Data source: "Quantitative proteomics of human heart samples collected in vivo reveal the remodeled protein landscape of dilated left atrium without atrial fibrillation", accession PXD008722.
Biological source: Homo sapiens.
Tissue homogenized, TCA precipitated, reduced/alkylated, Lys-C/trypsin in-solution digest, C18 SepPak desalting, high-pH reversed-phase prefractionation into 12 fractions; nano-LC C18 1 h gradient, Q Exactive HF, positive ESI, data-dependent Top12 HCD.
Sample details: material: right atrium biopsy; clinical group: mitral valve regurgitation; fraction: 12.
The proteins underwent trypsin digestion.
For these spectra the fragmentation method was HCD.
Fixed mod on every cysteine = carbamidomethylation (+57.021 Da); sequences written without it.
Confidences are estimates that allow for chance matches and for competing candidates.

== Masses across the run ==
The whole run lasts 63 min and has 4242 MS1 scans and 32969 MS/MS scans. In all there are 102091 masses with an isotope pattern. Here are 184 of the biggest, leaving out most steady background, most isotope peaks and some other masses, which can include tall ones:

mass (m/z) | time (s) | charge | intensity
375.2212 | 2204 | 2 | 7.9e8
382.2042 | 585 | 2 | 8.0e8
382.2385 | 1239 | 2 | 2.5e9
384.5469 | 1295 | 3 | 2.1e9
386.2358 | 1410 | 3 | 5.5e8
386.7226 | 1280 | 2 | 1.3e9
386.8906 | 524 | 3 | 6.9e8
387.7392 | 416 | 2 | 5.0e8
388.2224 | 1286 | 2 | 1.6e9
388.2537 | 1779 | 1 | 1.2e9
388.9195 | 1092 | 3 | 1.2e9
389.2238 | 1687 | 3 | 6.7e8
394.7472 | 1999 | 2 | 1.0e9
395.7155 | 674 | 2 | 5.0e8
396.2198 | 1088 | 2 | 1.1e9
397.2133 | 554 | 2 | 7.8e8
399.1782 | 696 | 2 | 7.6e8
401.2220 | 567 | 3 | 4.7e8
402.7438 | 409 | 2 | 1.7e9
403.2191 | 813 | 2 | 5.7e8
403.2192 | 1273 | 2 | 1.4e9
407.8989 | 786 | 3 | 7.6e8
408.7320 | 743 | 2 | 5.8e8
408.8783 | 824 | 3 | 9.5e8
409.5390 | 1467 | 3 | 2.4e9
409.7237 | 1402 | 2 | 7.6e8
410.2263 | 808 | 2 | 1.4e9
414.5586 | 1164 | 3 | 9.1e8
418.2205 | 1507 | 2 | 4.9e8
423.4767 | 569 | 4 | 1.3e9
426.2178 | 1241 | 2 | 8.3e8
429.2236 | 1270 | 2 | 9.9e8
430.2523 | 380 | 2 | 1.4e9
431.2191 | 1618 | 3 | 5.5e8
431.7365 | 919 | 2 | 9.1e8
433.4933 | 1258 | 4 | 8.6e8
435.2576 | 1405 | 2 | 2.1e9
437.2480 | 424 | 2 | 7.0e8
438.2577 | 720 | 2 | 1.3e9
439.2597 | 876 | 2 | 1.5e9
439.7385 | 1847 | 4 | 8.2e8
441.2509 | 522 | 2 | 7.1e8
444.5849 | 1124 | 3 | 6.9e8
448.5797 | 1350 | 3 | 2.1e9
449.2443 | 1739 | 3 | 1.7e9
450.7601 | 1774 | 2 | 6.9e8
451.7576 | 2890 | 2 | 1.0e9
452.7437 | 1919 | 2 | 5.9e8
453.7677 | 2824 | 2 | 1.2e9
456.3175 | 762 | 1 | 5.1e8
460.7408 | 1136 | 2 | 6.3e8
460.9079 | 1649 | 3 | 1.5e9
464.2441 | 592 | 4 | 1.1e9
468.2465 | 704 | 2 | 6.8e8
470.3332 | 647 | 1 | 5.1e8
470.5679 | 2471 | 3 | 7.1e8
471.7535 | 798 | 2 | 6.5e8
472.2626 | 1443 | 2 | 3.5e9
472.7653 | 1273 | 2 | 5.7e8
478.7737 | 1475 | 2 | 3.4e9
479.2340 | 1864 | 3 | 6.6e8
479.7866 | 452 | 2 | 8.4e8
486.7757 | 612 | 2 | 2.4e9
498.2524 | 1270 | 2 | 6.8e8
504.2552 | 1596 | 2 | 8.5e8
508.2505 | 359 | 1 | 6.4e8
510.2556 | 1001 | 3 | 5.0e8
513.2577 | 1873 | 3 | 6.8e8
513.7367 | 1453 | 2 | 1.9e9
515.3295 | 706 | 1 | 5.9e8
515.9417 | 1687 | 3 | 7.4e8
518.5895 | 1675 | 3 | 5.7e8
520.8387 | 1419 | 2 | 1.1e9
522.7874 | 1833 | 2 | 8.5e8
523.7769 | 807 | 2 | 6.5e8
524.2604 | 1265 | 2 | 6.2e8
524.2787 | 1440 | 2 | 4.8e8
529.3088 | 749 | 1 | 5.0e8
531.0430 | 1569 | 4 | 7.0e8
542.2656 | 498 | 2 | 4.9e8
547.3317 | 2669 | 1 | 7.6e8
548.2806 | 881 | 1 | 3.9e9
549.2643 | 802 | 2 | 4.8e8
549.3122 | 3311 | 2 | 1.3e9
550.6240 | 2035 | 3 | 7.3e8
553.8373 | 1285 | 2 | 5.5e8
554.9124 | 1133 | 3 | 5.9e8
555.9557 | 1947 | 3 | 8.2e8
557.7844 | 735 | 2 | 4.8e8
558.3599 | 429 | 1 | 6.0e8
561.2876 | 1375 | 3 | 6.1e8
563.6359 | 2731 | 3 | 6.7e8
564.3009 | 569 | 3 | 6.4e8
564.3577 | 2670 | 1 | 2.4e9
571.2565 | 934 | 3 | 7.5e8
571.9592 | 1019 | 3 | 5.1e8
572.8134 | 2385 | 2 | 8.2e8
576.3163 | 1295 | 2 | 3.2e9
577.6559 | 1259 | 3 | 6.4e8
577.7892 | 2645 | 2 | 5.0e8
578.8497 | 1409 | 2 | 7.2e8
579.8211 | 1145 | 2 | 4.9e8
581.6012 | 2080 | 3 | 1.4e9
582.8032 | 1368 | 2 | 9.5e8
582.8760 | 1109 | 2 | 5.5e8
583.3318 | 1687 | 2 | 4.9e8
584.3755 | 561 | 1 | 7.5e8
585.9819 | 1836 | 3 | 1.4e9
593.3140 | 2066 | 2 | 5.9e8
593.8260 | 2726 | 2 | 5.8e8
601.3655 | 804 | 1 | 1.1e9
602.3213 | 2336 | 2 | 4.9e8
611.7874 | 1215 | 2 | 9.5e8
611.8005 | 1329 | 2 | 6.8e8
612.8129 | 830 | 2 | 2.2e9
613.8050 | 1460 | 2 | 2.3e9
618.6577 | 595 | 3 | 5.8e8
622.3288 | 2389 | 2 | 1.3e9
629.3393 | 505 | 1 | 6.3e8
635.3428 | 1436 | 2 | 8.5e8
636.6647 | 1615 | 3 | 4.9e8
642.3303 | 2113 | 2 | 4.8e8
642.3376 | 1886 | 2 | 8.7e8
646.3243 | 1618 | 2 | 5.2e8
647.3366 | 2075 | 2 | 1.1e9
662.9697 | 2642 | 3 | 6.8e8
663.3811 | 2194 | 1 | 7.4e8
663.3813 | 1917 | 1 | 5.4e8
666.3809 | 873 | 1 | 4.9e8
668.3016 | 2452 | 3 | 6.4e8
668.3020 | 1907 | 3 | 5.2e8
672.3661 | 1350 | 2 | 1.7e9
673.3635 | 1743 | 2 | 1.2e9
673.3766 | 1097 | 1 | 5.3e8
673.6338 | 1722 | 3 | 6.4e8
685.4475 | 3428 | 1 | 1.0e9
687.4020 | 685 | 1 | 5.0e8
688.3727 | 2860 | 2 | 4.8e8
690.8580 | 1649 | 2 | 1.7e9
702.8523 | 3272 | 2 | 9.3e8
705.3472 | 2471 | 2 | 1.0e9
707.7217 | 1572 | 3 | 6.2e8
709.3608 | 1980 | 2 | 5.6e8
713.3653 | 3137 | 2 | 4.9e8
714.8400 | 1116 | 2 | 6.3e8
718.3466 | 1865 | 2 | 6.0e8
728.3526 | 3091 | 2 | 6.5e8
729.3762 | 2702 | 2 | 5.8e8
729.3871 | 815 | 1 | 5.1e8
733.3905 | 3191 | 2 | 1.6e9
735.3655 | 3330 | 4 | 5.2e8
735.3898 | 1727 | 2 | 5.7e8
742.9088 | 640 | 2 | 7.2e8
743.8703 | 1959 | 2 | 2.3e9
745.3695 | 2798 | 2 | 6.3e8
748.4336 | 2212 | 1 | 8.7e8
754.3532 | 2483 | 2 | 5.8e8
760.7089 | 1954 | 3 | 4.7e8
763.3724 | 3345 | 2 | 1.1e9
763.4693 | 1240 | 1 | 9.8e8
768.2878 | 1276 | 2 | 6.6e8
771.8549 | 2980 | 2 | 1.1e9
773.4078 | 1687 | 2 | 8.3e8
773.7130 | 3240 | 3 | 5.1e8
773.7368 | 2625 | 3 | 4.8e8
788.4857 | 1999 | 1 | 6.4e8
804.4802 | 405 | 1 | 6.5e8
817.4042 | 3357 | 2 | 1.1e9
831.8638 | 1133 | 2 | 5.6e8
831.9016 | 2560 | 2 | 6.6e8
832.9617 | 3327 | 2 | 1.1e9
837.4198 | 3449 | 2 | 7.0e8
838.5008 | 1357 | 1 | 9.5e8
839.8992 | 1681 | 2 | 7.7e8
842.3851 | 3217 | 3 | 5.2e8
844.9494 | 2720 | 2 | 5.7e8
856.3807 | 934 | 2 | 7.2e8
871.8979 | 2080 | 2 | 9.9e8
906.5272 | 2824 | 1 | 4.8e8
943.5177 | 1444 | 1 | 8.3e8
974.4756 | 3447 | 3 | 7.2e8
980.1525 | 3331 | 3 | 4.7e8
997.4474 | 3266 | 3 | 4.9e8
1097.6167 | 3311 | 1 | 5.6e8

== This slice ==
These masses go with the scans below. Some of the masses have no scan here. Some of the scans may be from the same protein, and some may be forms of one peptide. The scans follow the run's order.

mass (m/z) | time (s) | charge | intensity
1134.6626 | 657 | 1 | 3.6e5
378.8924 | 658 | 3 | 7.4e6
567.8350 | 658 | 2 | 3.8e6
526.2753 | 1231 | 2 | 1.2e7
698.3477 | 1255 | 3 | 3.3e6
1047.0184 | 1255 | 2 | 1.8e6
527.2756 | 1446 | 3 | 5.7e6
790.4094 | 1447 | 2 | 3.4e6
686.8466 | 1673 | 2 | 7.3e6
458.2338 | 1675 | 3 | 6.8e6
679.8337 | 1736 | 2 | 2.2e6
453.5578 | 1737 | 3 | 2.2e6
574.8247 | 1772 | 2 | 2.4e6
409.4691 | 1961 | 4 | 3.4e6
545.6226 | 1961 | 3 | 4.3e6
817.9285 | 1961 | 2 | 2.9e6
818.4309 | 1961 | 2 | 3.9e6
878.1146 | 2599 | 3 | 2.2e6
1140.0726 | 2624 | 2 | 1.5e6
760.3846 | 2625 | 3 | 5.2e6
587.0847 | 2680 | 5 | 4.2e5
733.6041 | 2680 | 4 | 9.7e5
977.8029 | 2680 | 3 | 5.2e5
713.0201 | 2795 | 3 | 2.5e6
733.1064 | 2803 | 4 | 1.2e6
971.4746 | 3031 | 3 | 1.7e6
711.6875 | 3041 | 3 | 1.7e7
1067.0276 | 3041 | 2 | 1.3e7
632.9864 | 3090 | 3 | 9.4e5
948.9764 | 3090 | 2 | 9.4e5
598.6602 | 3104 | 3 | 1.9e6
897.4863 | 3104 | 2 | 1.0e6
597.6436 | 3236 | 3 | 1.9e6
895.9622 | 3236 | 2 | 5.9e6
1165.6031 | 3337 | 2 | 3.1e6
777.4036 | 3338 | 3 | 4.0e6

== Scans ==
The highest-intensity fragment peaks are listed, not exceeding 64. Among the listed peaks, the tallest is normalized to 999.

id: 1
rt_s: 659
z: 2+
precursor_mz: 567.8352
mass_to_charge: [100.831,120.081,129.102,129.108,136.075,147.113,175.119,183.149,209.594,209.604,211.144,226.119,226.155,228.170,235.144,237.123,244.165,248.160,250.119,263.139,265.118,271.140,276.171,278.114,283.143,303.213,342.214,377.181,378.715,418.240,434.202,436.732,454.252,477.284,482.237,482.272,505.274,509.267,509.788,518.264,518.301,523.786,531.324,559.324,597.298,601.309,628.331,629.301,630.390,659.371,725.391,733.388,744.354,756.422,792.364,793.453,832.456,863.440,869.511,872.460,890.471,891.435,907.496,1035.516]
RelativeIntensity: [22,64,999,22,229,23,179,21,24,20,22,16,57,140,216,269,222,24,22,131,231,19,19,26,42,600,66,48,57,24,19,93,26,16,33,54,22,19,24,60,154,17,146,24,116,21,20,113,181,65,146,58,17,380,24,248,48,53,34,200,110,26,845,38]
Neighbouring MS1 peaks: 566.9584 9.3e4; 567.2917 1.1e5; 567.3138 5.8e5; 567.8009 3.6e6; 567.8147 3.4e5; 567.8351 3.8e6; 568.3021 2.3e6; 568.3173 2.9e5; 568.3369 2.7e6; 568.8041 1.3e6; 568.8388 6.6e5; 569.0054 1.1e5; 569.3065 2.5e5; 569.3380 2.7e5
Suggested sequence: VKNYVIDKR - 0.99
Protein: Titin (TTN, Q8WZ42)
Identified fragments:
136.075: imm(Y)
175.119: y1
211.144: b2-NH3
228.170: b2
235.144: YV-CO internal
250.119: NY-CO internal
263.139: YV internal
278.114: NY internal
303.213: y2
342.214: b3
377.181: NYV internal
418.240: y3
454.252: y7 2+
477.284: a4
505.274: b4
509.788: y8-NH3 2+
518.301: y8 2+
531.324: y4
559.324: precursor-NH3 2+
630.390: y5
793.453: y6
832.456: b7
890.471: y7-NH3
907.496: y7

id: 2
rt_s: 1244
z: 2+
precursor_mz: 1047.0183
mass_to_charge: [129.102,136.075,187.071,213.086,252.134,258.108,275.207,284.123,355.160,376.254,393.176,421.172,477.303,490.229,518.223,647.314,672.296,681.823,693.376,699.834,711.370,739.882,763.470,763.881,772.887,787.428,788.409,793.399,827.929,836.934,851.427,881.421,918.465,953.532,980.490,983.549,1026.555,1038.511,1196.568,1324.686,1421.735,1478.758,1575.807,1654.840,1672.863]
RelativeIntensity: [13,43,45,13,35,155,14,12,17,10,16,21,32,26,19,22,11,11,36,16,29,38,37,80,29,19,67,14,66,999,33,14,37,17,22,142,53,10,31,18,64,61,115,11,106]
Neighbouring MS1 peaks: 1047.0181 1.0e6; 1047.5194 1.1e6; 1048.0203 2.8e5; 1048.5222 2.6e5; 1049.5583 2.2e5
Suggested sequence: DAAYPPGPPSNPHVTDTTKK - 0.99
Protein: Titin (TTN, Q8WZ42)
Identified fragments:
129.102: y1-H2O
136.075: imm(Y)
187.071: b2
252.134: PPG internal
258.108: b3
275.207: y2
376.254: y3
393.176: a4
421.172: b4
477.303: y4
490.229: a5
518.223: b5
672.296: b7
693.376: y6
711.370: y13 2+
739.882: y14 2+
788.409: y15 2+
827.929: y16-H2O 2+
836.934: y16 2+
918.465: y17 2+
980.490: y19-H2O 2+
1026.555: y9
1038.511: precursor-NH3 2+
1324.686: y12
1421.735: y13
1478.758: y14
1575.807: y15
1654.840: y16-H2O
1672.863: y16

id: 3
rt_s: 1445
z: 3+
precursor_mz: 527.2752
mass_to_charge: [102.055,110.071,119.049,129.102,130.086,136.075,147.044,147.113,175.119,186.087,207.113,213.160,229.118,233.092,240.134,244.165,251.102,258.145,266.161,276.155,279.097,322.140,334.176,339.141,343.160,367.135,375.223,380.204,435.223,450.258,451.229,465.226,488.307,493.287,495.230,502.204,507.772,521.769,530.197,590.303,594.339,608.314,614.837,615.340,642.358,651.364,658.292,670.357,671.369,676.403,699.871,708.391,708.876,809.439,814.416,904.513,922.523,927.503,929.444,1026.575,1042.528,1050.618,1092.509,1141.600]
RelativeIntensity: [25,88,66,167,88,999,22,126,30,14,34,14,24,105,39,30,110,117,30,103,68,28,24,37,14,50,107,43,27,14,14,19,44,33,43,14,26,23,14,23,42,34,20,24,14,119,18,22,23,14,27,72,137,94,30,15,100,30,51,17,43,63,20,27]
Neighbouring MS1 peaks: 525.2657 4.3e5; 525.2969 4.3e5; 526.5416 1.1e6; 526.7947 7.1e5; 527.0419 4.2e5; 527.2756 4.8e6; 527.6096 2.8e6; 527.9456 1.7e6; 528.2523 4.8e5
Suggested sequence: YDGGHKLTGYIVEK - 0.99
Protein: Titin (TTN, Q8WZ42)
Identified fragments:
102.055: imm(E)
110.071: imm(H)
129.102: y1-H2O
130.086: y1-NH3
136.075: imm(Y)
147.113: y1
213.160: IV internal
229.118: VE internal
251.102: a2
258.145: y2-H2O
266.161: HK internal
276.155: y2
279.097: b2
322.140: TGY internal
334.176: GYI internal
367.135: DGGH internal
375.223: y3
380.204: GGHK internal
435.223: LTGY internal
465.226: b9 2+
488.307: y4
502.204: a5
530.197: b5
594.339: y10 2+
642.358: y12-H2O 2+
651.364: y5
658.292: b6
699.871: y13-H2O 2+
708.391: y6
708.876: y13 2+
809.439: y7
904.513: y8-H2O
922.523: y8
929.444: b9
1050.618: y9
1092.509: b10

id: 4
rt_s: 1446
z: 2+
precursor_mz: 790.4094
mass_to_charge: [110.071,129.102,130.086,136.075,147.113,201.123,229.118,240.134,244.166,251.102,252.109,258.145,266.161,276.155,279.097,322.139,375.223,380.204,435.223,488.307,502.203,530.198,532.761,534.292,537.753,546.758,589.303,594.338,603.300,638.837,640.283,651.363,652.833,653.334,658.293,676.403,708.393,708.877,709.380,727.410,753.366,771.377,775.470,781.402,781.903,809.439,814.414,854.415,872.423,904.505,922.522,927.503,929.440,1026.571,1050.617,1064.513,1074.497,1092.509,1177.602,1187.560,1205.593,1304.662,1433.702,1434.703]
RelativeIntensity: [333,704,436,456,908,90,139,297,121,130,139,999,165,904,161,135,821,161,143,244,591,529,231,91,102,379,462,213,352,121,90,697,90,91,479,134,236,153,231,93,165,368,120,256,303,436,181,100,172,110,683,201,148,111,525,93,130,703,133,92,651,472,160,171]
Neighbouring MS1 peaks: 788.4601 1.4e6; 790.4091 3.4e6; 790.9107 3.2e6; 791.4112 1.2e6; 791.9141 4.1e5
The same neutral mass as scan 3, in a different charge state and at about the same time. Shared peaks include scan 3's y4, y5, y6, y7, y8, y9, y10 2+ and y13 2+.
Suggested sequence: YDGGHKLTGYIVEK - 0.99
Protein: Titin (TTN, Q8WZ42)
Identified fragments:
110.071: imm(H)
129.102: y1-H2O
130.086: y1-NH3
136.075: imm(Y)
147.113: y1
201.123: VE-CO internal
229.118: VE internal
251.102: a2
252.109: GGH internal
258.145: y2-H2O
266.161: HK internal
276.155: y2
279.097: b2
322.139: TGY internal
375.223: y3
380.204: GGHK internal
435.223: LTGY internal
488.307: y4
502.203: a5
530.198: b5
537.753: b10-H2O 2+
546.758: b10 2+
594.338: y10 2+
603.300: b11 2+
640.283: b6-H2O
651.363: y5
652.833: b12 2+
653.334: b12 2+ 13C
658.293: b6
708.393: y6
708.877: y13 2+
709.380: y13 2+ 13C
753.366: b7-H2O
771.377: b7
781.402: precursor-H2O 2+
781.903: precursor-H2O 2+ 13C
809.439: y7
854.415: b8-H2O
872.423: b8
904.505: y8-H2O
922.522: y8
929.440: b9
1050.617: y9
1064.513: a10
1074.497: b10-H2O
1092.509: b10
1177.602: a11
1205.593: b11
1304.662: b12
1433.702: b13
1434.703: b13 13C

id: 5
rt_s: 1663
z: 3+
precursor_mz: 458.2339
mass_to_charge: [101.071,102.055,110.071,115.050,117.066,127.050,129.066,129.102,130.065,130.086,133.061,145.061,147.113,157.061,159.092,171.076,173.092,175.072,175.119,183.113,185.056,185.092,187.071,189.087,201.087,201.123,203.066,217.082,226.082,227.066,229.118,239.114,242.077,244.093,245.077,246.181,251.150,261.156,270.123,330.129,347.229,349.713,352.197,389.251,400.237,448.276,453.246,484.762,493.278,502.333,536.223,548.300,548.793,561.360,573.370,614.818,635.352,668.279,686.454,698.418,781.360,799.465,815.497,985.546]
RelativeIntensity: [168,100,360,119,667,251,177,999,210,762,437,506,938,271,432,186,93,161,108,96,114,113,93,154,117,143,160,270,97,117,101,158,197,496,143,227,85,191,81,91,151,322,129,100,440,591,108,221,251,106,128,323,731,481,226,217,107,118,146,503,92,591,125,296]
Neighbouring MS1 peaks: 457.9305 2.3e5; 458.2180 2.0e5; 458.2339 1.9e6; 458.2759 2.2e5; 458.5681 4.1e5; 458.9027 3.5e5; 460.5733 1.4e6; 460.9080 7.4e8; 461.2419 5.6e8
Suggested sequence: GSDQWTHITTVK - 0.99
Protein: Titin (TTN, Q8WZ42)
Identified fragments:
101.071: imm(Q)
110.071: imm(H)
117.066: a2
127.050: b2-H2O
129.102: y1-H2O
130.086: y1-NH3
145.061: b2
147.113: y1
159.092: imm(W)
175.072: SD-CO internal
183.113: TV-H2O internal
185.056: SD-H2O internal
201.123: TV internal
203.066: SD internal
239.114: TH internal
242.077: b3-H2O
244.093: DQ internal
246.181: y2
251.150: HI internal
347.229: y3
349.713: y6 2+
352.197: THI internal
400.237: y7 2+
448.276: y4
453.246: THIT internal
484.762: y8-NH3 2+
493.278: y8 2+
548.300: y9-H2O 2+
548.793: y9-NH3 2+
561.360: y5
614.818: y10 2+
698.418: y6
799.465: y7
985.546: y8

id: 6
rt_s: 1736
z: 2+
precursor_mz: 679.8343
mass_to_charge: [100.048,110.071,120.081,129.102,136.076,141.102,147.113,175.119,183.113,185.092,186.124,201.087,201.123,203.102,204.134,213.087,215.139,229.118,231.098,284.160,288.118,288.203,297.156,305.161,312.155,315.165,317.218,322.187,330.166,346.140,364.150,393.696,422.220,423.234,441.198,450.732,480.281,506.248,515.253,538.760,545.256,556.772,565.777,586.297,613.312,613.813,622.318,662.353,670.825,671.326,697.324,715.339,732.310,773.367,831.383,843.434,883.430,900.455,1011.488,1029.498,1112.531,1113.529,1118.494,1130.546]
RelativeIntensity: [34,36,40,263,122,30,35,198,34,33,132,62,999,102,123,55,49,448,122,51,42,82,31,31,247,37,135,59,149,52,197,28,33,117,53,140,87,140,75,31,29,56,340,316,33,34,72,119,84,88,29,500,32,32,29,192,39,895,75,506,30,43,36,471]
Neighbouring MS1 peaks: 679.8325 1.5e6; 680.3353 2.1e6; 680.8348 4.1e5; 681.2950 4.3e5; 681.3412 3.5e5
Suggested sequence: DLTEGKEYTFR - 0.99
Protein: Titin (TTN, Q8WZ42)
Identified fragments:
120.081: imm(F)
136.076: imm(Y)
175.119: y1
186.124: GK internal
201.123: a2
203.102: TE-CO internal
213.087: TE-H2O internal
215.139: LT internal
229.118: b2
231.098: TE internal
288.118: TEG internal
297.156: EGK-H2O internal
305.161: y2-NH3
312.155: b3-H2O
315.165: EGK internal
322.187: y2
330.166: b3
422.220: y6 2+
423.234: y3
441.198: b4-H2O
450.732: y7 2+
506.248: y8-H2O 2+
515.253: y8 2+
556.772: y9-H2O 2+
565.777: y9 2+
586.297: y4
613.312: y10-H2O 2+
613.813: y10-H2O 2+ 13C
622.318: y10 2+
670.825: precursor-H2O 2+
671.326: precursor-H2O 2+ 13C
697.324: y5-H2O
715.339: y5
773.367: b7
843.434: y6
883.430: y7-NH3
900.455: y7
1011.488: y8-H2O
1029.498: y8
1112.531: y9-H2O
1113.529: y9-NH3
1130.546: y9

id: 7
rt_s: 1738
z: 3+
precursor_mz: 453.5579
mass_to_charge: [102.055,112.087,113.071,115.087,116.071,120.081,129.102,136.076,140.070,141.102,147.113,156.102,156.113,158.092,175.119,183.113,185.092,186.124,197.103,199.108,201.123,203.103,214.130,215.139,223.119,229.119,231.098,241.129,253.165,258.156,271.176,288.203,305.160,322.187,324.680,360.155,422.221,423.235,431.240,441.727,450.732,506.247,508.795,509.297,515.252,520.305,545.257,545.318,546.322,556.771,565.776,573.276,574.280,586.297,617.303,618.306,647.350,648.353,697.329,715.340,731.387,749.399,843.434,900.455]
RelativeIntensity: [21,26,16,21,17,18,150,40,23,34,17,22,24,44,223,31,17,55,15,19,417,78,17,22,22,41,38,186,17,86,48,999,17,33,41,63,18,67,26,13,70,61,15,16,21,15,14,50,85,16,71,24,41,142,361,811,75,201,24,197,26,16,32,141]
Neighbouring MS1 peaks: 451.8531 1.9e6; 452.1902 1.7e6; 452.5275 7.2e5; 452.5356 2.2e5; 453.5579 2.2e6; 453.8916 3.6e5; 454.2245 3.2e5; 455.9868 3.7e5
The same neutral mass as scan 6, in a different charge state and at about the same time. The peaks in common include that scan's y4, y5, y6, y6 2+, y7, y7 2+, y8 2+ and y9 2+.
Suggested sequence: DLTEGKEYTFR - 0.99
Protein: Titin (TTN, Q8WZ42)
Identified fragments:
102.055: imm(E)
112.087: imm(R-NH3)
120.081: imm(F)
136.076: imm(Y)
158.092: y1-NH3
175.119: y1
201.123: a2
229.119: b2
305.160: y2-NH3
322.187: y2
422.221: y6 2+
423.235: y3
441.727: y7-H2O 2+
450.732: y7 2+
506.247: y8-H2O 2+
515.252: y8 2+
556.771: y9-H2O 2+
565.776: y9 2+
586.297: y4
697.329: y5-H2O
715.340: y5
843.434: y6
900.455: y7

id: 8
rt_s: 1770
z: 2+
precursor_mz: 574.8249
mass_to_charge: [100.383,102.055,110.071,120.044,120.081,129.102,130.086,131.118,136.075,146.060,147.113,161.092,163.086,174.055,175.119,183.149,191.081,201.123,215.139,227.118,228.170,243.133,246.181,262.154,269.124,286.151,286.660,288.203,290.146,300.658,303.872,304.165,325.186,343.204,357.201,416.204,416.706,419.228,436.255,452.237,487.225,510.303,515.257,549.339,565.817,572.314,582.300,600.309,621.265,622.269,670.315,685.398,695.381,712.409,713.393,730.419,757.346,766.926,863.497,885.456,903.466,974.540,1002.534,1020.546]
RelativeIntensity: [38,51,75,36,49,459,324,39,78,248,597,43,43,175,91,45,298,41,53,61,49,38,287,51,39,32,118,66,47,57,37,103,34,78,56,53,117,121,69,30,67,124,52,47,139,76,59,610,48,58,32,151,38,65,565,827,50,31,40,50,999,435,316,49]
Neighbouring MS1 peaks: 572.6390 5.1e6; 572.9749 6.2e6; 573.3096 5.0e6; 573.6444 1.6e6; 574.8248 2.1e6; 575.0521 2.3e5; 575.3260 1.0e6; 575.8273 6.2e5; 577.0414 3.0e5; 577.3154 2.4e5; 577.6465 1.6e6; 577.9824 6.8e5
Suggested sequence: ERNSLLW(kyn)VK - 0.45; ERNSILW(kyn)VK - 0.45
Leucine and isoleucine cannot be told apart here.
Protein: Titin (TTN, Q8WZ42)
Identified fragments (top candidate):
102.055: a1
129.102: y1-H2O
130.086: y1-NH3
147.113: y1
201.123: SL internal
228.170: y2-H2O
246.181: y2
269.124: b2-NH3
286.151: b2
300.658: b5 2+
304.165: LW(kyn) internal
357.201: b6 2+
419.228: y3-NH3
436.255: y3
452.237: b7 2+
487.225: b4
510.303: y8 2+
549.339: y4
565.817: precursor-H2O 2+
572.314: a5
582.300: b5-H2O
600.309: b5
685.398: a6
695.381: b6-H2O
713.393: b6
863.497: y7
885.456: b7-H2O
903.466: b7
974.540: a8
1002.534: b8

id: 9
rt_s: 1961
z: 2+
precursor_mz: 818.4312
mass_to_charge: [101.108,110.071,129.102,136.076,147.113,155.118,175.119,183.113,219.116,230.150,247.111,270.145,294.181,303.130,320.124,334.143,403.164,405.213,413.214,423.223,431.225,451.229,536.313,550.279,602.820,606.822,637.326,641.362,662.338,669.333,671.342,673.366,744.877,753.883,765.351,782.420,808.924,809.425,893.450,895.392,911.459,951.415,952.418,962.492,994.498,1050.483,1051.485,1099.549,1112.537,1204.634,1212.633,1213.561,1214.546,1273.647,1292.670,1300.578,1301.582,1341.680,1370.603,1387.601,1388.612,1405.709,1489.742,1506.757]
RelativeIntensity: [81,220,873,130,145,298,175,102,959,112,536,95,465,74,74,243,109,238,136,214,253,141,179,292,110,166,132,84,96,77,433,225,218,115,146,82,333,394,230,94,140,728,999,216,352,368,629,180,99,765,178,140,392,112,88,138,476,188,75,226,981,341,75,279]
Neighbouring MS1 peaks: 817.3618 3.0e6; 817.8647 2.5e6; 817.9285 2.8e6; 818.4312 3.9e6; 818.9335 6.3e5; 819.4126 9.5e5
Suggested sequence: KTGGSPITGYHLEFK at M+1 - 0.99
Protein: Titin (TTN, Q8WZ42)
Identified fragments:
101.108: a1
110.071: imm(H)
129.102: y1-H2O
136.076: imm(Y)
147.113: y1
230.150: b2
270.145: b3-NH3
294.181: y2
303.130: TGGS internal
405.213: y3-H2O
413.214: b5-H2O
423.223: y3
431.225: b5
536.313: y4
550.279: b11 2+
602.820: y10 2+
606.822: b12 2+
637.326: y11-H2O 2+
641.362: b7
662.338: b13-H2O 2+
669.333: PITGYH internal
671.342: b13 2+
673.366: y5
744.877: b14 2+
753.883: y14 2+
808.924: precursor-H2O 2+
809.425: precursor-H2O 2+ 13C
893.450: y7
962.492: b10
994.498: y8
1099.549: b11
1204.634: y10
1212.633: b12
1273.647: y11-H2O
1341.680: b13
1405.709: y13
1489.742: y14-NH3
1506.757: y14

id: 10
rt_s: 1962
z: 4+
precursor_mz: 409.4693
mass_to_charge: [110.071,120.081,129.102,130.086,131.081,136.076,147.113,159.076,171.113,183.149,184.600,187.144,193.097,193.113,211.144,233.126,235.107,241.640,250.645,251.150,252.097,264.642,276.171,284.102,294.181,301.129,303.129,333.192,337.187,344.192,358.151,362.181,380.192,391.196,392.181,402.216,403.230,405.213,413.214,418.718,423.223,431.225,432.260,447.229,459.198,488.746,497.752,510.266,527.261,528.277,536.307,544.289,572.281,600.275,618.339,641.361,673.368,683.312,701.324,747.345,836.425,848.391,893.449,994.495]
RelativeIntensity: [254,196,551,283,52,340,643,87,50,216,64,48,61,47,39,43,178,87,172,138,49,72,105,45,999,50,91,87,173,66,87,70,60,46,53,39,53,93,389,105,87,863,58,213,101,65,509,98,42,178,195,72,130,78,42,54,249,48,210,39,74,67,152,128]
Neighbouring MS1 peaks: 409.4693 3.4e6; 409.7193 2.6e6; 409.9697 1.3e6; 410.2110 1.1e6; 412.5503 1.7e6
Suggested sequence: KTGGSPITGYHLEFK - 0.99
Protein: Titin (TTN, Q8WZ42)
Identified fragments:
110.071: imm(H)
120.081: imm(F)
129.102: y1-H2O
130.086: y1-NH3
131.081: TG-CO internal
136.076: imm(Y)
147.113: y1
159.076: TG internal
183.149: PI-CO internal
211.144: PI internal
251.150: HL internal
264.642: b6 2+
276.171: y2-H2O
294.181: y2
301.129: YH internal
303.129: TGGS internal
337.187: y5 2+
344.192: b4
358.151: GYH internal
362.181: HLE-H2O internal
380.192: HLE internal
402.216: y10 3+
403.230: a5
405.213: precursor-NH3 4+
413.214: b5-H2O
418.718: y6 2+
423.223: y3
431.225: b5
447.229: y7 2+
459.198: TGYH internal
488.746: y8-H2O 2+
497.752: y8 2+
510.266: b6-H2O
527.261: HLEF internal
528.277: b6
536.307: y4
641.361: b7
673.368: y5
836.425: y6
893.449: y7
994.495: y8

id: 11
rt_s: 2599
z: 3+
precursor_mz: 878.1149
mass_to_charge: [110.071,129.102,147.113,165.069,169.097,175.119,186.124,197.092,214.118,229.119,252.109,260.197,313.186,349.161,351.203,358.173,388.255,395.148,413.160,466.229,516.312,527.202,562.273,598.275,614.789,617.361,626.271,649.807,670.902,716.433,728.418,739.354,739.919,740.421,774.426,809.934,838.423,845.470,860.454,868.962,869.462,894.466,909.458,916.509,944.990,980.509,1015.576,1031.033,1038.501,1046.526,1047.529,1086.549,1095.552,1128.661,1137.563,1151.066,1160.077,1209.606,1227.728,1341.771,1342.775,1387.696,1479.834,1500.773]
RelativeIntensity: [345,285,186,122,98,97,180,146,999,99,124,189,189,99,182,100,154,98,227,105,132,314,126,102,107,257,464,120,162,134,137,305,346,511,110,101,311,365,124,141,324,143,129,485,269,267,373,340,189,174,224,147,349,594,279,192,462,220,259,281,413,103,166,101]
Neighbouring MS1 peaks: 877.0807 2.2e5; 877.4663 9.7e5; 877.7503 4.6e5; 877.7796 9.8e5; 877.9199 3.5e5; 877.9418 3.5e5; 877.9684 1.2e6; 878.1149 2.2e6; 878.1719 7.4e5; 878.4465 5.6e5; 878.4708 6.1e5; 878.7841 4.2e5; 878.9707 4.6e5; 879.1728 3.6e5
Suggested sequence: VNVEETATSTVLHIKEGNKDDFGK at M+1 - 0.99
Protein: Titin (TTN, Q8WZ42)
Identified fragments:
110.071: imm(H)
129.102: y1-H2O
147.113: y1
186.124: a2
197.092: b2-NH3
214.118: b2
313.186: b3
351.203: y3
358.173: NKD internal
466.229: y4
894.466: y16 2+
944.990: y17 2+
980.509: y18 2+
1031.033: y19 2+
1086.549: y20-H2O 2+
1095.552: y20 2+
1151.066: y21-H2O 2+
1160.077: y21 2+
1209.606: y22 2+
1387.696: y12
1500.773: y13

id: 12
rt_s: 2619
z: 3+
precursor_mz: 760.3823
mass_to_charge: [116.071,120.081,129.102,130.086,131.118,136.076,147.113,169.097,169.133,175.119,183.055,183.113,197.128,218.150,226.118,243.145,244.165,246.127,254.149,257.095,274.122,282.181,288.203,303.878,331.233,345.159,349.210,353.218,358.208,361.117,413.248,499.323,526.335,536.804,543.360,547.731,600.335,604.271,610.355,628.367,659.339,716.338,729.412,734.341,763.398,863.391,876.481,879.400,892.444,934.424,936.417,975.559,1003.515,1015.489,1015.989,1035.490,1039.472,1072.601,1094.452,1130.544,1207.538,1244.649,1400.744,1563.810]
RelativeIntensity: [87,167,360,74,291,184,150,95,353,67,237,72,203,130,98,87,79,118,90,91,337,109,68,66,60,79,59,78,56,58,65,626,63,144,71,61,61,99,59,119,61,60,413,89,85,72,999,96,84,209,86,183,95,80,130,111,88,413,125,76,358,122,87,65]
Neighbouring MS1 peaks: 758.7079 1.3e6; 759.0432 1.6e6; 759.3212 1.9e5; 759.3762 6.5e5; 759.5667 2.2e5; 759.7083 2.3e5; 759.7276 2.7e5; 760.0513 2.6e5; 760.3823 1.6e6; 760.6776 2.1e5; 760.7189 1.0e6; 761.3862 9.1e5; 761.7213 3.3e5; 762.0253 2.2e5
Suggested sequence: ICAENKYGVGDPVFTEPAIAK - 0.99
Protein: Titin (TTN, Q8WZ42)
Identified fragments:
120.081: imm(F)
129.102: y1-H2O
130.086: y1-NH3
136.076: imm(Y)
147.113: y1
169.097: PA internal
169.133: PV-CO internal
197.128: PV internal
218.150: y2
243.145: NK internal
246.127: a2
274.122: b2
282.181: PAI internal
331.233: y3
345.159: b3
353.218: PAIA internal
361.117: CAE internal
499.323: y5
536.804: y10 2+
604.271: b11 2+
610.355: y6-H2O
628.367: y6
716.338: b6
729.412: y7
876.481: y8
879.400: b7
936.417: b8
1003.515: y19 2+
1035.490: b9
1072.601: y10
1207.538: b11
1244.649: y12
1400.744: y14
1563.810: y15

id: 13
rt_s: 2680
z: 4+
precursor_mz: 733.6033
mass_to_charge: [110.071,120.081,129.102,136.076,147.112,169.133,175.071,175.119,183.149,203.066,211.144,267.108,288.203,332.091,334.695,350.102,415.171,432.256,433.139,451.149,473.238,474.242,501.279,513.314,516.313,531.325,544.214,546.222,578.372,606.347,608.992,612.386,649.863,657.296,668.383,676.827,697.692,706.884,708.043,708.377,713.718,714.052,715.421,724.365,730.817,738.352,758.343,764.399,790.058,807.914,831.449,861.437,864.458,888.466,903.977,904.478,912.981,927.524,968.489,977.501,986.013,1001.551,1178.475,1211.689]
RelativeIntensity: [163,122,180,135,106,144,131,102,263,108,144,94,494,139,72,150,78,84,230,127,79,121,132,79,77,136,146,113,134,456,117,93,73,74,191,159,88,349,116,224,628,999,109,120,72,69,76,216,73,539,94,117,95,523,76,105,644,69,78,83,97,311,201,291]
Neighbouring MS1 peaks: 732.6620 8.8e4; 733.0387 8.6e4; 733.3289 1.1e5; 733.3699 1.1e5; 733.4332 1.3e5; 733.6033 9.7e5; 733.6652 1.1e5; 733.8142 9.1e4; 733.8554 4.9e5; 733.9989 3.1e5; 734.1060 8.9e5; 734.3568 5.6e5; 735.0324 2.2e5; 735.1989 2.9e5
Suggested sequence: DSM(ox)TISW(kyn)HEPLSDGGSPILGYHVERK - 0.85
Protein: Titin (TTN, Q8WZ42)
Identified fragments:
110.071: imm(H)
129.102: y1-H2O
136.076: imm(Y)
147.112: y1
175.071: a2
183.149: PL-CO internal
203.066: b2
211.144: PL internal
267.108: HE internal
332.091: b3-H2O
334.695: y5 2+
350.102: b3
415.171: SW(kyn)H internal
432.256: y3
433.139: b4-H2O
451.149: b4
501.279: y8 2+
513.314: y4-H2O
531.325: y4
544.214: SW(kyn)HE internal
546.222: b5-H2O
606.347: y10 2+
608.992: y17 3+
649.863: y11 2+
668.383: y5
697.692: y19 3+
706.884: y13 2+
764.399: y14 2+
790.058: y21 3+
807.914: y15 2+
831.449: y6
861.437: y23 3+
864.458: y16 2+
888.466: y7
903.977: y17-H2O 2+
904.478: y17-H2O 2+ 13C
912.981: y17 2+
968.489: y18-H2O 2+
977.501: y18 2+
1001.551: y8
1211.689: y10

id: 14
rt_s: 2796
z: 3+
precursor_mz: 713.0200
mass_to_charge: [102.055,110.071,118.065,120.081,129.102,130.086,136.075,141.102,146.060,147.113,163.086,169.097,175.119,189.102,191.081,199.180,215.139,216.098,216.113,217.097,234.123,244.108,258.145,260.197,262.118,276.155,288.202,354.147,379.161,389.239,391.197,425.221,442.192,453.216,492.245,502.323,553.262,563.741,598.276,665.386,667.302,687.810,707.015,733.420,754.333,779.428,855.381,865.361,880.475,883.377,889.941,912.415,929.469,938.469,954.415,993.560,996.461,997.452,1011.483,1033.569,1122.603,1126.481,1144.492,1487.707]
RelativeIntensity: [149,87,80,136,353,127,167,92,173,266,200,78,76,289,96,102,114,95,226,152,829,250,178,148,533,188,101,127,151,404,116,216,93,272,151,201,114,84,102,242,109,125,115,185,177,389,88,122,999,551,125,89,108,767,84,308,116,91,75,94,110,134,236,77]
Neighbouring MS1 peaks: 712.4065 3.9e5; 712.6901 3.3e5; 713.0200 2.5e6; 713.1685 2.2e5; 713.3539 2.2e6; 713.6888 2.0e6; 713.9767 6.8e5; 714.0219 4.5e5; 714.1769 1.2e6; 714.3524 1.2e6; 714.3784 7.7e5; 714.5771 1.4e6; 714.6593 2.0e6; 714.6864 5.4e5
Suggested sequence: W(kyn)APPKDDGGSEITNYILEK - 0.90
Protein: Titin (TTN, Q8WZ42)
Identified fragments:
102.055: imm(E)
129.102: y1-H2O
130.086: y1-NH3
136.075: imm(Y)
141.102: AP-CO internal
147.113: y1
163.086: a1
169.097: AP internal
215.139: IT internal
216.098: TN internal
234.123: a2
244.108: b2-H2O
258.145: y2-H2O
262.118: b2
276.155: y2
379.161: TNY internal
389.239: y3
391.197: NYI internal
492.245: ITNY internal
502.323: y4
553.262: PPKDD internal
563.741: b11-H2O 2+
665.386: y5
707.015: precursor-H2O 3+
779.428: y6
880.475: y7
889.941: y16 2+
929.469: y17-H2O 2+
938.469: y17 2+
993.560: y8
1122.603: y9
1126.481: b11-H2O
1144.492: b11

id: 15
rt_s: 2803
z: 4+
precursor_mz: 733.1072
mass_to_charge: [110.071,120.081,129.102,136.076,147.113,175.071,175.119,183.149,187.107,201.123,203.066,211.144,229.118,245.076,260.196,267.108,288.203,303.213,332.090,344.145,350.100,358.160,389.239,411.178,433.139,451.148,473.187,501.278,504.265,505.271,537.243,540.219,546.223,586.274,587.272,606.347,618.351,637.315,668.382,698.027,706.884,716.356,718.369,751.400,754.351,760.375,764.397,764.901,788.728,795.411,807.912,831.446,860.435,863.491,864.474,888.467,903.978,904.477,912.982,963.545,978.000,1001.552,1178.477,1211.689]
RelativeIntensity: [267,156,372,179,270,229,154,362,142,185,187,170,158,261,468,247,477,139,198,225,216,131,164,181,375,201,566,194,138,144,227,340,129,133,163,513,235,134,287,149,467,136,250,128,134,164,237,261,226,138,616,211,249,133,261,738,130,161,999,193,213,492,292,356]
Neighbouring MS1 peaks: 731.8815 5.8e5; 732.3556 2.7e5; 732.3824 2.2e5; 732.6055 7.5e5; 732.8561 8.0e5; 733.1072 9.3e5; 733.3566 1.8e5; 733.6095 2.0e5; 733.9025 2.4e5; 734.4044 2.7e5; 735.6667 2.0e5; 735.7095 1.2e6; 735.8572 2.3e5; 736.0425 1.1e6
Suggested sequence: DSM(ox)TISWHEPLSDGGSPILGYHVERK at M+2 - 0.99
Protein: Titin (TTN, Q8WZ42)
Identified fragments:
110.071: imm(H)
129.102: y1-H2O
136.076: imm(Y)
147.113: y1
175.071: a2
183.149: PL-CO internal
201.123: IS internal
203.066: b2
211.144: PL internal
229.118: VE internal
267.108: HE internal
303.213: y2
332.090: b3-H2O
350.100: b3
411.178: SWH internal
433.139: b4-H2O
451.148: b4
501.278: y8 2+
540.219: SWHE internal
546.223: b5-H2O
606.347: y10 2+
668.382: y5
706.884: y13 2+
764.397: y14 2+
764.901: y14 2+ 13C
788.728: y21 3+
807.912: y15 2+
831.446: y6
888.467: y7
903.978: y17-H2O 2+
904.477: y17-NH3 2+
912.982: y17 2+
1001.552: y8
1211.689: y10

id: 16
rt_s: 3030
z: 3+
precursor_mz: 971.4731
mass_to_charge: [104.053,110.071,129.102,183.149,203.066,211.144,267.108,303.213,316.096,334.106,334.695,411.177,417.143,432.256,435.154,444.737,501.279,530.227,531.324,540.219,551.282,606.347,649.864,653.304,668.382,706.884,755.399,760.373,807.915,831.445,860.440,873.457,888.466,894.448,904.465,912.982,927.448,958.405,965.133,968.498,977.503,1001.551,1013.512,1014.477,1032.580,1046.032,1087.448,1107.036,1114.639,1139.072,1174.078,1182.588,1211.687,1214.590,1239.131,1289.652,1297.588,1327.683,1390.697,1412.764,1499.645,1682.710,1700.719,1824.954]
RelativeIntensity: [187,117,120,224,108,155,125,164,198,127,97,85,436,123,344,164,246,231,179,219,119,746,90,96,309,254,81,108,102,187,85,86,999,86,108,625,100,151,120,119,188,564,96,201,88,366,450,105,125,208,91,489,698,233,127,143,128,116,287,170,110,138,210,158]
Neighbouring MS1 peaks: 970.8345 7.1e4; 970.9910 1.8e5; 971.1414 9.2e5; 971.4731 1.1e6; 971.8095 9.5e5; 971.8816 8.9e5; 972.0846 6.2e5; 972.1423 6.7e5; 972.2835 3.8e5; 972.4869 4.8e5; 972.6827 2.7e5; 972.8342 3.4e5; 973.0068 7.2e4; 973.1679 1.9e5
Suggested sequence: DSMTISWHEPLSDGGSPILGYHVERK at M+1 - 0.99
Protein: Titin (TTN, Q8WZ42)
Identified fragments:
104.053: imm(M)
110.071: imm(H)
129.102: y1-H2O
183.149: PL-CO internal
203.066: b2
211.144: PL internal
267.108: HE internal
303.213: y2
316.096: b3-H2O
334.106: b3
334.695: y5 2+
411.177: SWH internal
417.143: b4-H2O
432.256: y3
435.154: b4
444.737: y7 2+
501.279: y8 2+
530.227: b5-H2O
531.324: y4
540.219: SWHE internal
606.347: y10 2+
649.864: y11 2+
668.382: y5
706.884: y13 2+
755.399: y14-H2O 2+
807.915: y15 2+
831.445: y6
888.466: y7
904.465: y17-NH3 2+
912.982: y17 2+
958.405: b8
965.133: precursor-H2O 3+
968.498: y18-H2O 2+
977.503: y18 2+
1001.551: y8
1046.032: y19 2+
1087.448: b9
1114.639: y9
1139.072: y20 2+
1174.078: y21-NH3 2+
1182.588: y21 2+
1211.687: y10
1239.131: y22 2+
1289.652: y23 2+
1297.588: b11
1412.764: y13
1499.645: b13
1682.710: b16-H2O
1700.719: b16
1824.954: y17

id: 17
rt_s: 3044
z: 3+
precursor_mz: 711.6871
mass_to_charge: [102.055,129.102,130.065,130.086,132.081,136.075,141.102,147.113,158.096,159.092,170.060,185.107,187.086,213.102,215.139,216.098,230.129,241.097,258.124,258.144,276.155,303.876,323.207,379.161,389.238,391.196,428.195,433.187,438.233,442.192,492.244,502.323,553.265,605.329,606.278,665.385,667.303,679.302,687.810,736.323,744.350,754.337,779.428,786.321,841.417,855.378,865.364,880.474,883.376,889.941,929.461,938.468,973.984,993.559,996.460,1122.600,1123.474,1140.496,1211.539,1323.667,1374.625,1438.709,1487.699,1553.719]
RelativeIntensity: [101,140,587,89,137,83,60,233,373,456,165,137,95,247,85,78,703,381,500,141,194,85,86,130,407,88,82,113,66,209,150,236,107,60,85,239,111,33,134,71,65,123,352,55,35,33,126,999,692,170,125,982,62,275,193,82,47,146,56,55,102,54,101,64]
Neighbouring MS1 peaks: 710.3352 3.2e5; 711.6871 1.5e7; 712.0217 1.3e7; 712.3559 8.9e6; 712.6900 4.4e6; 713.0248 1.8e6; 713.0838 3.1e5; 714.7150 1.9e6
Compared with scan 14, the neutral mass is about 4.00 Da lighter. Shared peaks include that scan's y4, y5, y6, y7, y8, y9, y16 2+ and y17 2+. Shifted by that mass: that scan's b2 to 258.124, b11 to 1140.496.
Suggested sequence: WAPPKDDGGSEITNYILEK - 0.99
Protein: Titin (TTN, Q8WZ42)
Identified fragments:
102.055: imm(E)
129.102: y1-H2O
130.086: y1-NH3
136.075: imm(Y)
147.113: y1
159.092: imm(W)
215.139: IT internal
216.098: TN internal
230.129: a2
258.124: b2
258.144: y2-H2O
276.155: y2
323.207: PPK internal
379.161: TNY internal
389.238: y3
391.196: NYI internal
438.233: PPKD internal
492.244: ITNY internal
502.323: y4
665.385: y5
779.428: y6
841.417: y15 2+
880.474: y7
889.941: y16 2+
929.461: b17 2+
938.468: y17 2+
973.984: y18 2+
993.559: y8
1122.600: y9
1123.474: b11-NH3
1140.496: b11
1323.667: y12
1438.709: y13
1553.719: y14

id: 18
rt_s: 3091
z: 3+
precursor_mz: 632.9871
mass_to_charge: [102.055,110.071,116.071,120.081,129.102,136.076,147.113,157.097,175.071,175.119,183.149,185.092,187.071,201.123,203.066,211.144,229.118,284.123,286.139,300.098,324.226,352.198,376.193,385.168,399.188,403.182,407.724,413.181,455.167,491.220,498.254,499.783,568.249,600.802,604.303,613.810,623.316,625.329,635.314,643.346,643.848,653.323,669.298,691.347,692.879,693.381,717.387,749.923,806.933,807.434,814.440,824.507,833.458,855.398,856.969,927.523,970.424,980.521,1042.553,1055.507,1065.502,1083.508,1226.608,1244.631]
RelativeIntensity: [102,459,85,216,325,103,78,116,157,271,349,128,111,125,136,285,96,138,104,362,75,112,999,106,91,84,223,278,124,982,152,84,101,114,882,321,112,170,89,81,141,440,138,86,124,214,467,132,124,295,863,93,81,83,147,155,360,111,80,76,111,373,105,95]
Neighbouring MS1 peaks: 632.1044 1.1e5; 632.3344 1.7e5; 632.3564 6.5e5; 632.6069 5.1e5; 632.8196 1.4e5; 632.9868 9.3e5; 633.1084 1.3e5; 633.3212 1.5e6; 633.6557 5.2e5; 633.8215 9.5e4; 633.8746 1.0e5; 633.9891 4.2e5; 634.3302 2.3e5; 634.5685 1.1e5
Suggested sequence: DSVTLHW(ox)DLPLIDGGSR - 0.90
Protein: Titin (TTN, Q8WZ42)
Identified fragments:
110.071: imm(H)
175.071: a2
175.119: y1
183.149: LP-CO internal
201.123: VT internal
203.066: b2
211.144: LP internal
229.118: DL internal
284.123: b3-H2O
286.139: IDG internal
324.226: LPL internal
352.198: TLH internal
376.193: y4
385.168: b4-H2O
403.182: b4
407.724: y8 2+
455.167: HW(ox)D internal
491.220: y5
498.254: b5-H2O
568.249: LHW(ox)D internal
604.303: y6
613.810: y11-H2O 2+
625.329: a6
635.314: b6-H2O
653.323: b6
691.347: y12 2+
717.387: y7
814.440: y8
855.398: b7
927.523: y9
970.424: b8
1042.553: y10
1055.507: a9
1065.502: b9-H2O
1083.508: b9
1226.608: y11-H2O
1244.631: y11

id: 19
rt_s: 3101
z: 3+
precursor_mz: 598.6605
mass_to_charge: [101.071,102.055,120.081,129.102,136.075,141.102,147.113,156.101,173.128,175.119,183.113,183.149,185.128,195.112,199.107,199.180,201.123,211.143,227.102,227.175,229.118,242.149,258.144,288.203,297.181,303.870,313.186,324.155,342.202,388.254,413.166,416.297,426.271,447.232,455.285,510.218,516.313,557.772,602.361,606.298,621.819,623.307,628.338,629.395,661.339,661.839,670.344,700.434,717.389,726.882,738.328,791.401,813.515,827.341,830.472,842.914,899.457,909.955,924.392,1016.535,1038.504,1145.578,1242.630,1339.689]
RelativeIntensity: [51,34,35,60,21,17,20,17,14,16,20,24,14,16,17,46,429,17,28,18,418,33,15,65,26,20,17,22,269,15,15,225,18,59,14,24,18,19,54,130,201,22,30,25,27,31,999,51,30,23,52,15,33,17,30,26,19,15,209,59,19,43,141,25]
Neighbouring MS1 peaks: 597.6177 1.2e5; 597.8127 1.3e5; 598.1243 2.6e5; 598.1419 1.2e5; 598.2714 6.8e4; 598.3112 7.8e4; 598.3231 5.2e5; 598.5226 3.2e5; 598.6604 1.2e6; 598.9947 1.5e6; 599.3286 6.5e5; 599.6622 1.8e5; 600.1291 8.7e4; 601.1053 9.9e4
Suggested sequence: DILIPPEGELDADLRK - 0.99
Protein: Titin (TTN, Q8WZ42)
Identified fragments:
102.055: imm(E)
129.102: y1-H2O
147.113: y1
183.149: IP-CO internal
195.112: PP internal
199.107: PE-CO internal
199.180: IL-CO internal
201.123: a2
211.143: IP internal
227.102: PE internal
227.175: IL internal
229.118: b2
324.155: PPE internal
342.202: b3
413.166: PEGE internal
416.297: y3
455.285: b4
510.218: PPEGE internal
602.361: y5
621.819: y11 2+
623.307: PPEGEL internal
661.339: y12-H2O 2+
661.839: y12-NH3 2+
670.344: y12 2+
717.389: y6
726.882: y13 2+
830.472: y7
1016.535: y9
1145.578: y10
1242.630: y11
1339.689: y12

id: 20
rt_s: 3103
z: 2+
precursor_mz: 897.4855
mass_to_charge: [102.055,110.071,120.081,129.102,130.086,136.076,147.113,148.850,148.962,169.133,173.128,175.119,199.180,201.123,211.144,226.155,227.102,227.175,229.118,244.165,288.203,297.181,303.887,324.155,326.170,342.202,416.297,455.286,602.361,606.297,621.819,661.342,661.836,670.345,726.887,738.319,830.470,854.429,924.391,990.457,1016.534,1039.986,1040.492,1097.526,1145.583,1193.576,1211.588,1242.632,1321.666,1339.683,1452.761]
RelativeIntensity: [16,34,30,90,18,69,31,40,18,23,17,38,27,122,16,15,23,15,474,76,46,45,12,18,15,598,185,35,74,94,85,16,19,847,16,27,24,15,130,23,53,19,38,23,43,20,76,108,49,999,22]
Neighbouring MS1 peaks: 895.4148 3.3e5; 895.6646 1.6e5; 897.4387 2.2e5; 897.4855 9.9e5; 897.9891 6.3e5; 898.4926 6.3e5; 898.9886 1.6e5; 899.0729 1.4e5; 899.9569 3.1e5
The same neutral mass as scan 19, in a different charge state and at about the same time. Shared peaks include scan 19's y7, y9, y10, y11, y11 2+, y12, y12 2+ and y13 2+.
Suggested sequence: DILIPPEGELDADLRK - 0.99
Protein: Titin (TTN, Q8WZ42)
Identified fragments:
102.055: imm(E)
129.102: y1-H2O
130.086: y1-NH3
147.113: y1
199.180: IL-CO internal
201.123: a2
211.144: IP internal
227.102: PE internal
227.175: IL internal
229.118: b2
324.155: PPE internal
342.202: b3
416.297: y3
455.286: b4
602.361: y5
621.819: y11 2+
661.342: y12-H2O 2+
661.836: y12-NH3 2+
670.345: y12 2+
726.887: y13 2+
830.470: y7
1016.534: y9
1145.583: y10
1242.632: y11
1321.666: y12-H2O
1339.683: y12
1452.761: y13

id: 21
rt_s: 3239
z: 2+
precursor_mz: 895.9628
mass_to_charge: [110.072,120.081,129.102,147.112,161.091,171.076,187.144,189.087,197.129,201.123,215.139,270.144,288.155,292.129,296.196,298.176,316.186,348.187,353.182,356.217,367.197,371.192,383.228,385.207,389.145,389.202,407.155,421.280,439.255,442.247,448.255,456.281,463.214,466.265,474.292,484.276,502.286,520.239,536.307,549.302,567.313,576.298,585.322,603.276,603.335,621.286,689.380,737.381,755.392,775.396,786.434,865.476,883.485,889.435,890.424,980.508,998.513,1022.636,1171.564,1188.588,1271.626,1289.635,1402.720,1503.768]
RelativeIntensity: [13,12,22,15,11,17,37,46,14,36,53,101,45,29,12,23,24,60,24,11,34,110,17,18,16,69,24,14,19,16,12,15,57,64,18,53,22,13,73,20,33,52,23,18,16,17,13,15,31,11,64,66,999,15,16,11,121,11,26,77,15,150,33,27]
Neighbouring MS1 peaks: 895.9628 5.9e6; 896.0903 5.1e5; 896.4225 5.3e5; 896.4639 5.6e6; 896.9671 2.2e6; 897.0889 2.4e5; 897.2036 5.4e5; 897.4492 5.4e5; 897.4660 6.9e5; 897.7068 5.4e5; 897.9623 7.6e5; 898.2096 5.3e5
Suggested sequence: TSVTLTW(kyn)DPPLLDGGSK - 0.90
Protein: Titin (TTN, Q8WZ42)
Identified fragments:
129.102: y1-H2O
147.112: y1
161.091: a2
171.076: b2-H2O
187.144: TL-CO internal
189.087: b2
197.129: TL-H2O internal
201.123: VT internal
215.139: TL internal
270.144: b3-H2O
288.155: b3
292.129: TW(kyn) internal
298.176: TLT-H2O internal
316.186: TLT internal
348.187: y4
371.192: b4-H2O
385.207: y8-NH3 2+
389.145: TW(kyn)D-H2O internal
389.202: b4
407.155: TW(kyn)D internal
421.280: PPLL internal
439.255: PLLD internal
442.247: y9 2+
463.214: y5
474.292: a5
484.276: b5-H2O
502.286: b5
520.239: LTW(kyn)D internal
536.307: PPLLD internal
576.298: y6
585.322: b6-H2O
603.335: b6
689.380: y7
775.396: b7-H2O
786.434: y8
865.476: y9-H2O
883.485: y9
890.424: b8-H2O
980.508: y10-H2O
998.513: y10
1171.564: y11-NH3
1188.588: y11
1271.626: y12-H2O
1289.635: y12
1402.720: y13
1503.768: y14

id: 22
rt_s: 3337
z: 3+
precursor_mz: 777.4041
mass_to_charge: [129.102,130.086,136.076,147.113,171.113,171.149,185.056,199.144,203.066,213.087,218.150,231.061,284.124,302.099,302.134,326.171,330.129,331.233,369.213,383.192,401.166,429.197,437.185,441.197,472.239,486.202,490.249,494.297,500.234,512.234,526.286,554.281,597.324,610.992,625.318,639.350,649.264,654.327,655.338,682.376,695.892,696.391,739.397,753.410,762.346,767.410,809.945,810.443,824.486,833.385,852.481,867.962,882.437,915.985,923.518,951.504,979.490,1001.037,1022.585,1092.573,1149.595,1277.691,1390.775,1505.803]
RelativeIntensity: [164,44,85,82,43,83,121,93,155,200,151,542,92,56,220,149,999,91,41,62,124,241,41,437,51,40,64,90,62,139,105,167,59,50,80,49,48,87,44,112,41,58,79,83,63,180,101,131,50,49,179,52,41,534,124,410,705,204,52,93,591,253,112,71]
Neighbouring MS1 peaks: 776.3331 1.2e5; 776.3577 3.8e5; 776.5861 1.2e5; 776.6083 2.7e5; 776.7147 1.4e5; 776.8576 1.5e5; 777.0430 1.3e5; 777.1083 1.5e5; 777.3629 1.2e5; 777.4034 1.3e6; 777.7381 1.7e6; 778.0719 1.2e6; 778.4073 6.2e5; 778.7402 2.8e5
Suggested sequence: DDVVAPDLDLKGLPDLCYLAK - 0.99
Protein: Titin (TTN, Q8WZ42)
Identified fragments:
129.102: y1-H2O
130.086: y1-NH3
136.076: imm(Y)
147.113: y1
171.113: VA internal
171.149: VV-CO internal
199.144: VV internal
203.066: a2
213.087: PD internal
218.150: y2
231.061: b2
284.124: APD internal
302.134: a3
326.171: PDL internal
330.129: b3
331.233: y3
383.192: VAPD internal
429.197: b4
437.185: LCY internal
441.197: PDLD internal
472.239: a5
486.202: PDLC internal
490.249: y8 2+
494.297: y4
500.234: b5
554.281: PDLDL internal
639.350: y11 2+
649.264: PDLCY internal
654.327: y5
682.376: PDLDLK internal
695.892: y12 2+
696.391: y12 2+ 13C
753.410: y13 2+
762.346: PDLCYL internal
767.410: y6
809.945: y14 2+
810.443: y14 2+ 13C
882.437: y7
915.985: y16 2+
951.504: y17 2+
979.490: y8
1001.037: y18 2+
1092.573: y9
1149.595: y10
1277.691: y11
1390.775: y12
1505.803: y13

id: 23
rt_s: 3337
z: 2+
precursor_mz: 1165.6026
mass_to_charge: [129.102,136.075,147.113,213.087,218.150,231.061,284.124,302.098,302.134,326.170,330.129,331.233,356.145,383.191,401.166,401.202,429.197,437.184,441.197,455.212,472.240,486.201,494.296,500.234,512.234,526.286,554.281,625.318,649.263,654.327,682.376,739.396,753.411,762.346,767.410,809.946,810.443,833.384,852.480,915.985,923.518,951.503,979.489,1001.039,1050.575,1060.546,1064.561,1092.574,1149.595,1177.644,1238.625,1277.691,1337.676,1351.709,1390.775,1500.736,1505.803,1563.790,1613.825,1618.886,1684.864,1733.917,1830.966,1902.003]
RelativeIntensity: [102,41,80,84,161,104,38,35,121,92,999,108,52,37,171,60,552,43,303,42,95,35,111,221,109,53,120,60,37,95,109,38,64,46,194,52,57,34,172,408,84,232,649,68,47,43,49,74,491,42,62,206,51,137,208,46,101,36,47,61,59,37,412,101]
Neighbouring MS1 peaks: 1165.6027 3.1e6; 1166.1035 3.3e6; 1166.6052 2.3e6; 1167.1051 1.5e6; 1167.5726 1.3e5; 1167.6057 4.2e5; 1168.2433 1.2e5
The same neutral mass as scan 22, at another charge and at about the same time. Recurring here: that scan's y11, y12, y13, y13 2+, y14 2+, y16 2+, y17 2+ and y18 2+.
Suggested sequence: DDVVAPDLDLKGLPDLCYLAK - 0.99
Protein: Titin (TTN, Q8WZ42)
Identified fragments:
129.102: y1-H2O
136.075: imm(Y)
147.113: y1
213.087: PD internal
218.150: y2
231.061: b2
284.124: APD internal
302.134: a3
326.170: PDL internal
330.129: b3
331.233: y3
383.191: VAPD internal
401.202: a4
429.197: b4
437.184: LCY internal
441.197: PDLD internal
472.240: a5
486.201: PDLC internal
494.296: y4
500.234: b5
554.281: PDLDL internal
649.263: PDLCY internal
654.327: y5
682.376: PDLDLK internal
753.411: y13 2+
762.346: PDLCYL internal
767.410: y6
809.946: y14 2+
810.443: y14 2+ 13C
915.985: y16 2+
951.503: y17 2+
979.489: y8
1001.039: y18 2+
1050.575: y19 2+
1092.574: y9
1149.595: y10
1238.625: b12
1277.691: y11
1351.709: b13
1390.775: y12
1505.803: y13
1563.790: b15
1618.886: y14
1733.917: y15
1830.966: y16
1902.003: y17

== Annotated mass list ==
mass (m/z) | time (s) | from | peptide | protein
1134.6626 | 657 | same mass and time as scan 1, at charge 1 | VKNYVIDKR | TTN
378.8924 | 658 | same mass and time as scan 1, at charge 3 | VKNYVIDKR | TTN
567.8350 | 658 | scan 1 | VKNYVIDKR | TTN
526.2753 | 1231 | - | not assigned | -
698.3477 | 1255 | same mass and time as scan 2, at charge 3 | DAAYPPGPPSNPHVTDTTKK | TTN
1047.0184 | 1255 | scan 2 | DAAYPPGPPSNPHVTDTTKK | TTN
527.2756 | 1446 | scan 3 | YDGGHKLTGYIVEK | TTN
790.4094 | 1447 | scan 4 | YDGGHKLTGYIVEK | TTN
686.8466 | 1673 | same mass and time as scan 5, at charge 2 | GSDQWTHITTVK | TTN
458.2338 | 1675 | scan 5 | GSDQWTHITTVK | TTN
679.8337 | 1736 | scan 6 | DLTEGKEYTFR | TTN
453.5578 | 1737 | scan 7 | DLTEGKEYTFR | TTN
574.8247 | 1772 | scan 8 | ERNSLLW(kyn)VK (I or L uncertain) | TTN
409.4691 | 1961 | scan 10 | KTGGSPITGYHLEFK | TTN
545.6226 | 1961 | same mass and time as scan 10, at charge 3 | KTGGSPITGYHLEFK | TTN
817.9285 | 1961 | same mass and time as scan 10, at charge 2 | KTGGSPITGYHLEFK | TTN
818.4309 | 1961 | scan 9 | KTGGSPITGYHLEFK at M+1 | TTN
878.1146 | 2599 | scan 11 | VNVEETATSTVLHIKEGNKDDFGK at M+1 | TTN
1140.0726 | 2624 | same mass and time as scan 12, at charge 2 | ICAENKYGVGDPVFTEPAIAK | TTN
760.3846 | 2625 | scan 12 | ICAENKYGVGDPVFTEPAIAK | TTN
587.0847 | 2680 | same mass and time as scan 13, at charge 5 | DSM(ox)TISW(kyn)HEPLSDGGSPILGYHVERK | TTN
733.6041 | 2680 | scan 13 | DSM(ox)TISW(kyn)HEPLSDGGSPILGYHVERK | TTN
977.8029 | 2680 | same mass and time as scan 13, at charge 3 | DSM(ox)TISW(kyn)HEPLSDGGSPILGYHVERK | TTN
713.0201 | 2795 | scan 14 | W(kyn)APPKDDGGSEITNYILEK | TTN
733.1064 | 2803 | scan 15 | DSM(ox)TISWHEPLSDGGSPILGYHVERK at M+2 | TTN
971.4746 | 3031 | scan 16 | DSMTISWHEPLSDGGSPILGYHVERK at M+1 | TTN
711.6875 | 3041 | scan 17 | WAPPKDDGGSEITNYILEK | TTN
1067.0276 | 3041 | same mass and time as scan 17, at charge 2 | WAPPKDDGGSEITNYILEK | TTN
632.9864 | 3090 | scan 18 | DSVTLHW(ox)DLPLIDGGSR | TTN
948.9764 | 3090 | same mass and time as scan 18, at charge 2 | DSVTLHW(ox)DLPLIDGGSR | TTN
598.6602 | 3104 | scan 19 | DILIPPEGELDADLRK | TTN
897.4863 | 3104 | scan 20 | DILIPPEGELDADLRK | TTN
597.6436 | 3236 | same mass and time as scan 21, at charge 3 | TSVTLTW(kyn)DPPLLDGGSK | TTN
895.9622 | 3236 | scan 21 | TSVTLTW(kyn)DPPLLDGGSK | TTN
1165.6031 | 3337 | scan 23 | DDVVAPDLDLKGLPDLCYLAK | TTN
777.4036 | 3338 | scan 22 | DDVVAPDLDLKGLPDLCYLAK | TTN

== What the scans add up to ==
- Scans 1, 2, 3, 4, 5, 6, 7, 8, 9, 10, 11, 12, 13, 14, 15, 16, 17, 18, 19, 20, 21, 22 and 23: 15 peptides of Titin (TTN, Q8WZ42). These scans cover residues 20059-20067, 20389-20409, 20613-20628, 20871-20881, 20902-20922, 21024-21042, 21128-21142, 21226-21239, 21595-21614, 21809-21825, 21934-21945, 22200-22225, 22893-22909, 25074-25082 and 25285-25308 of its 34350 residues.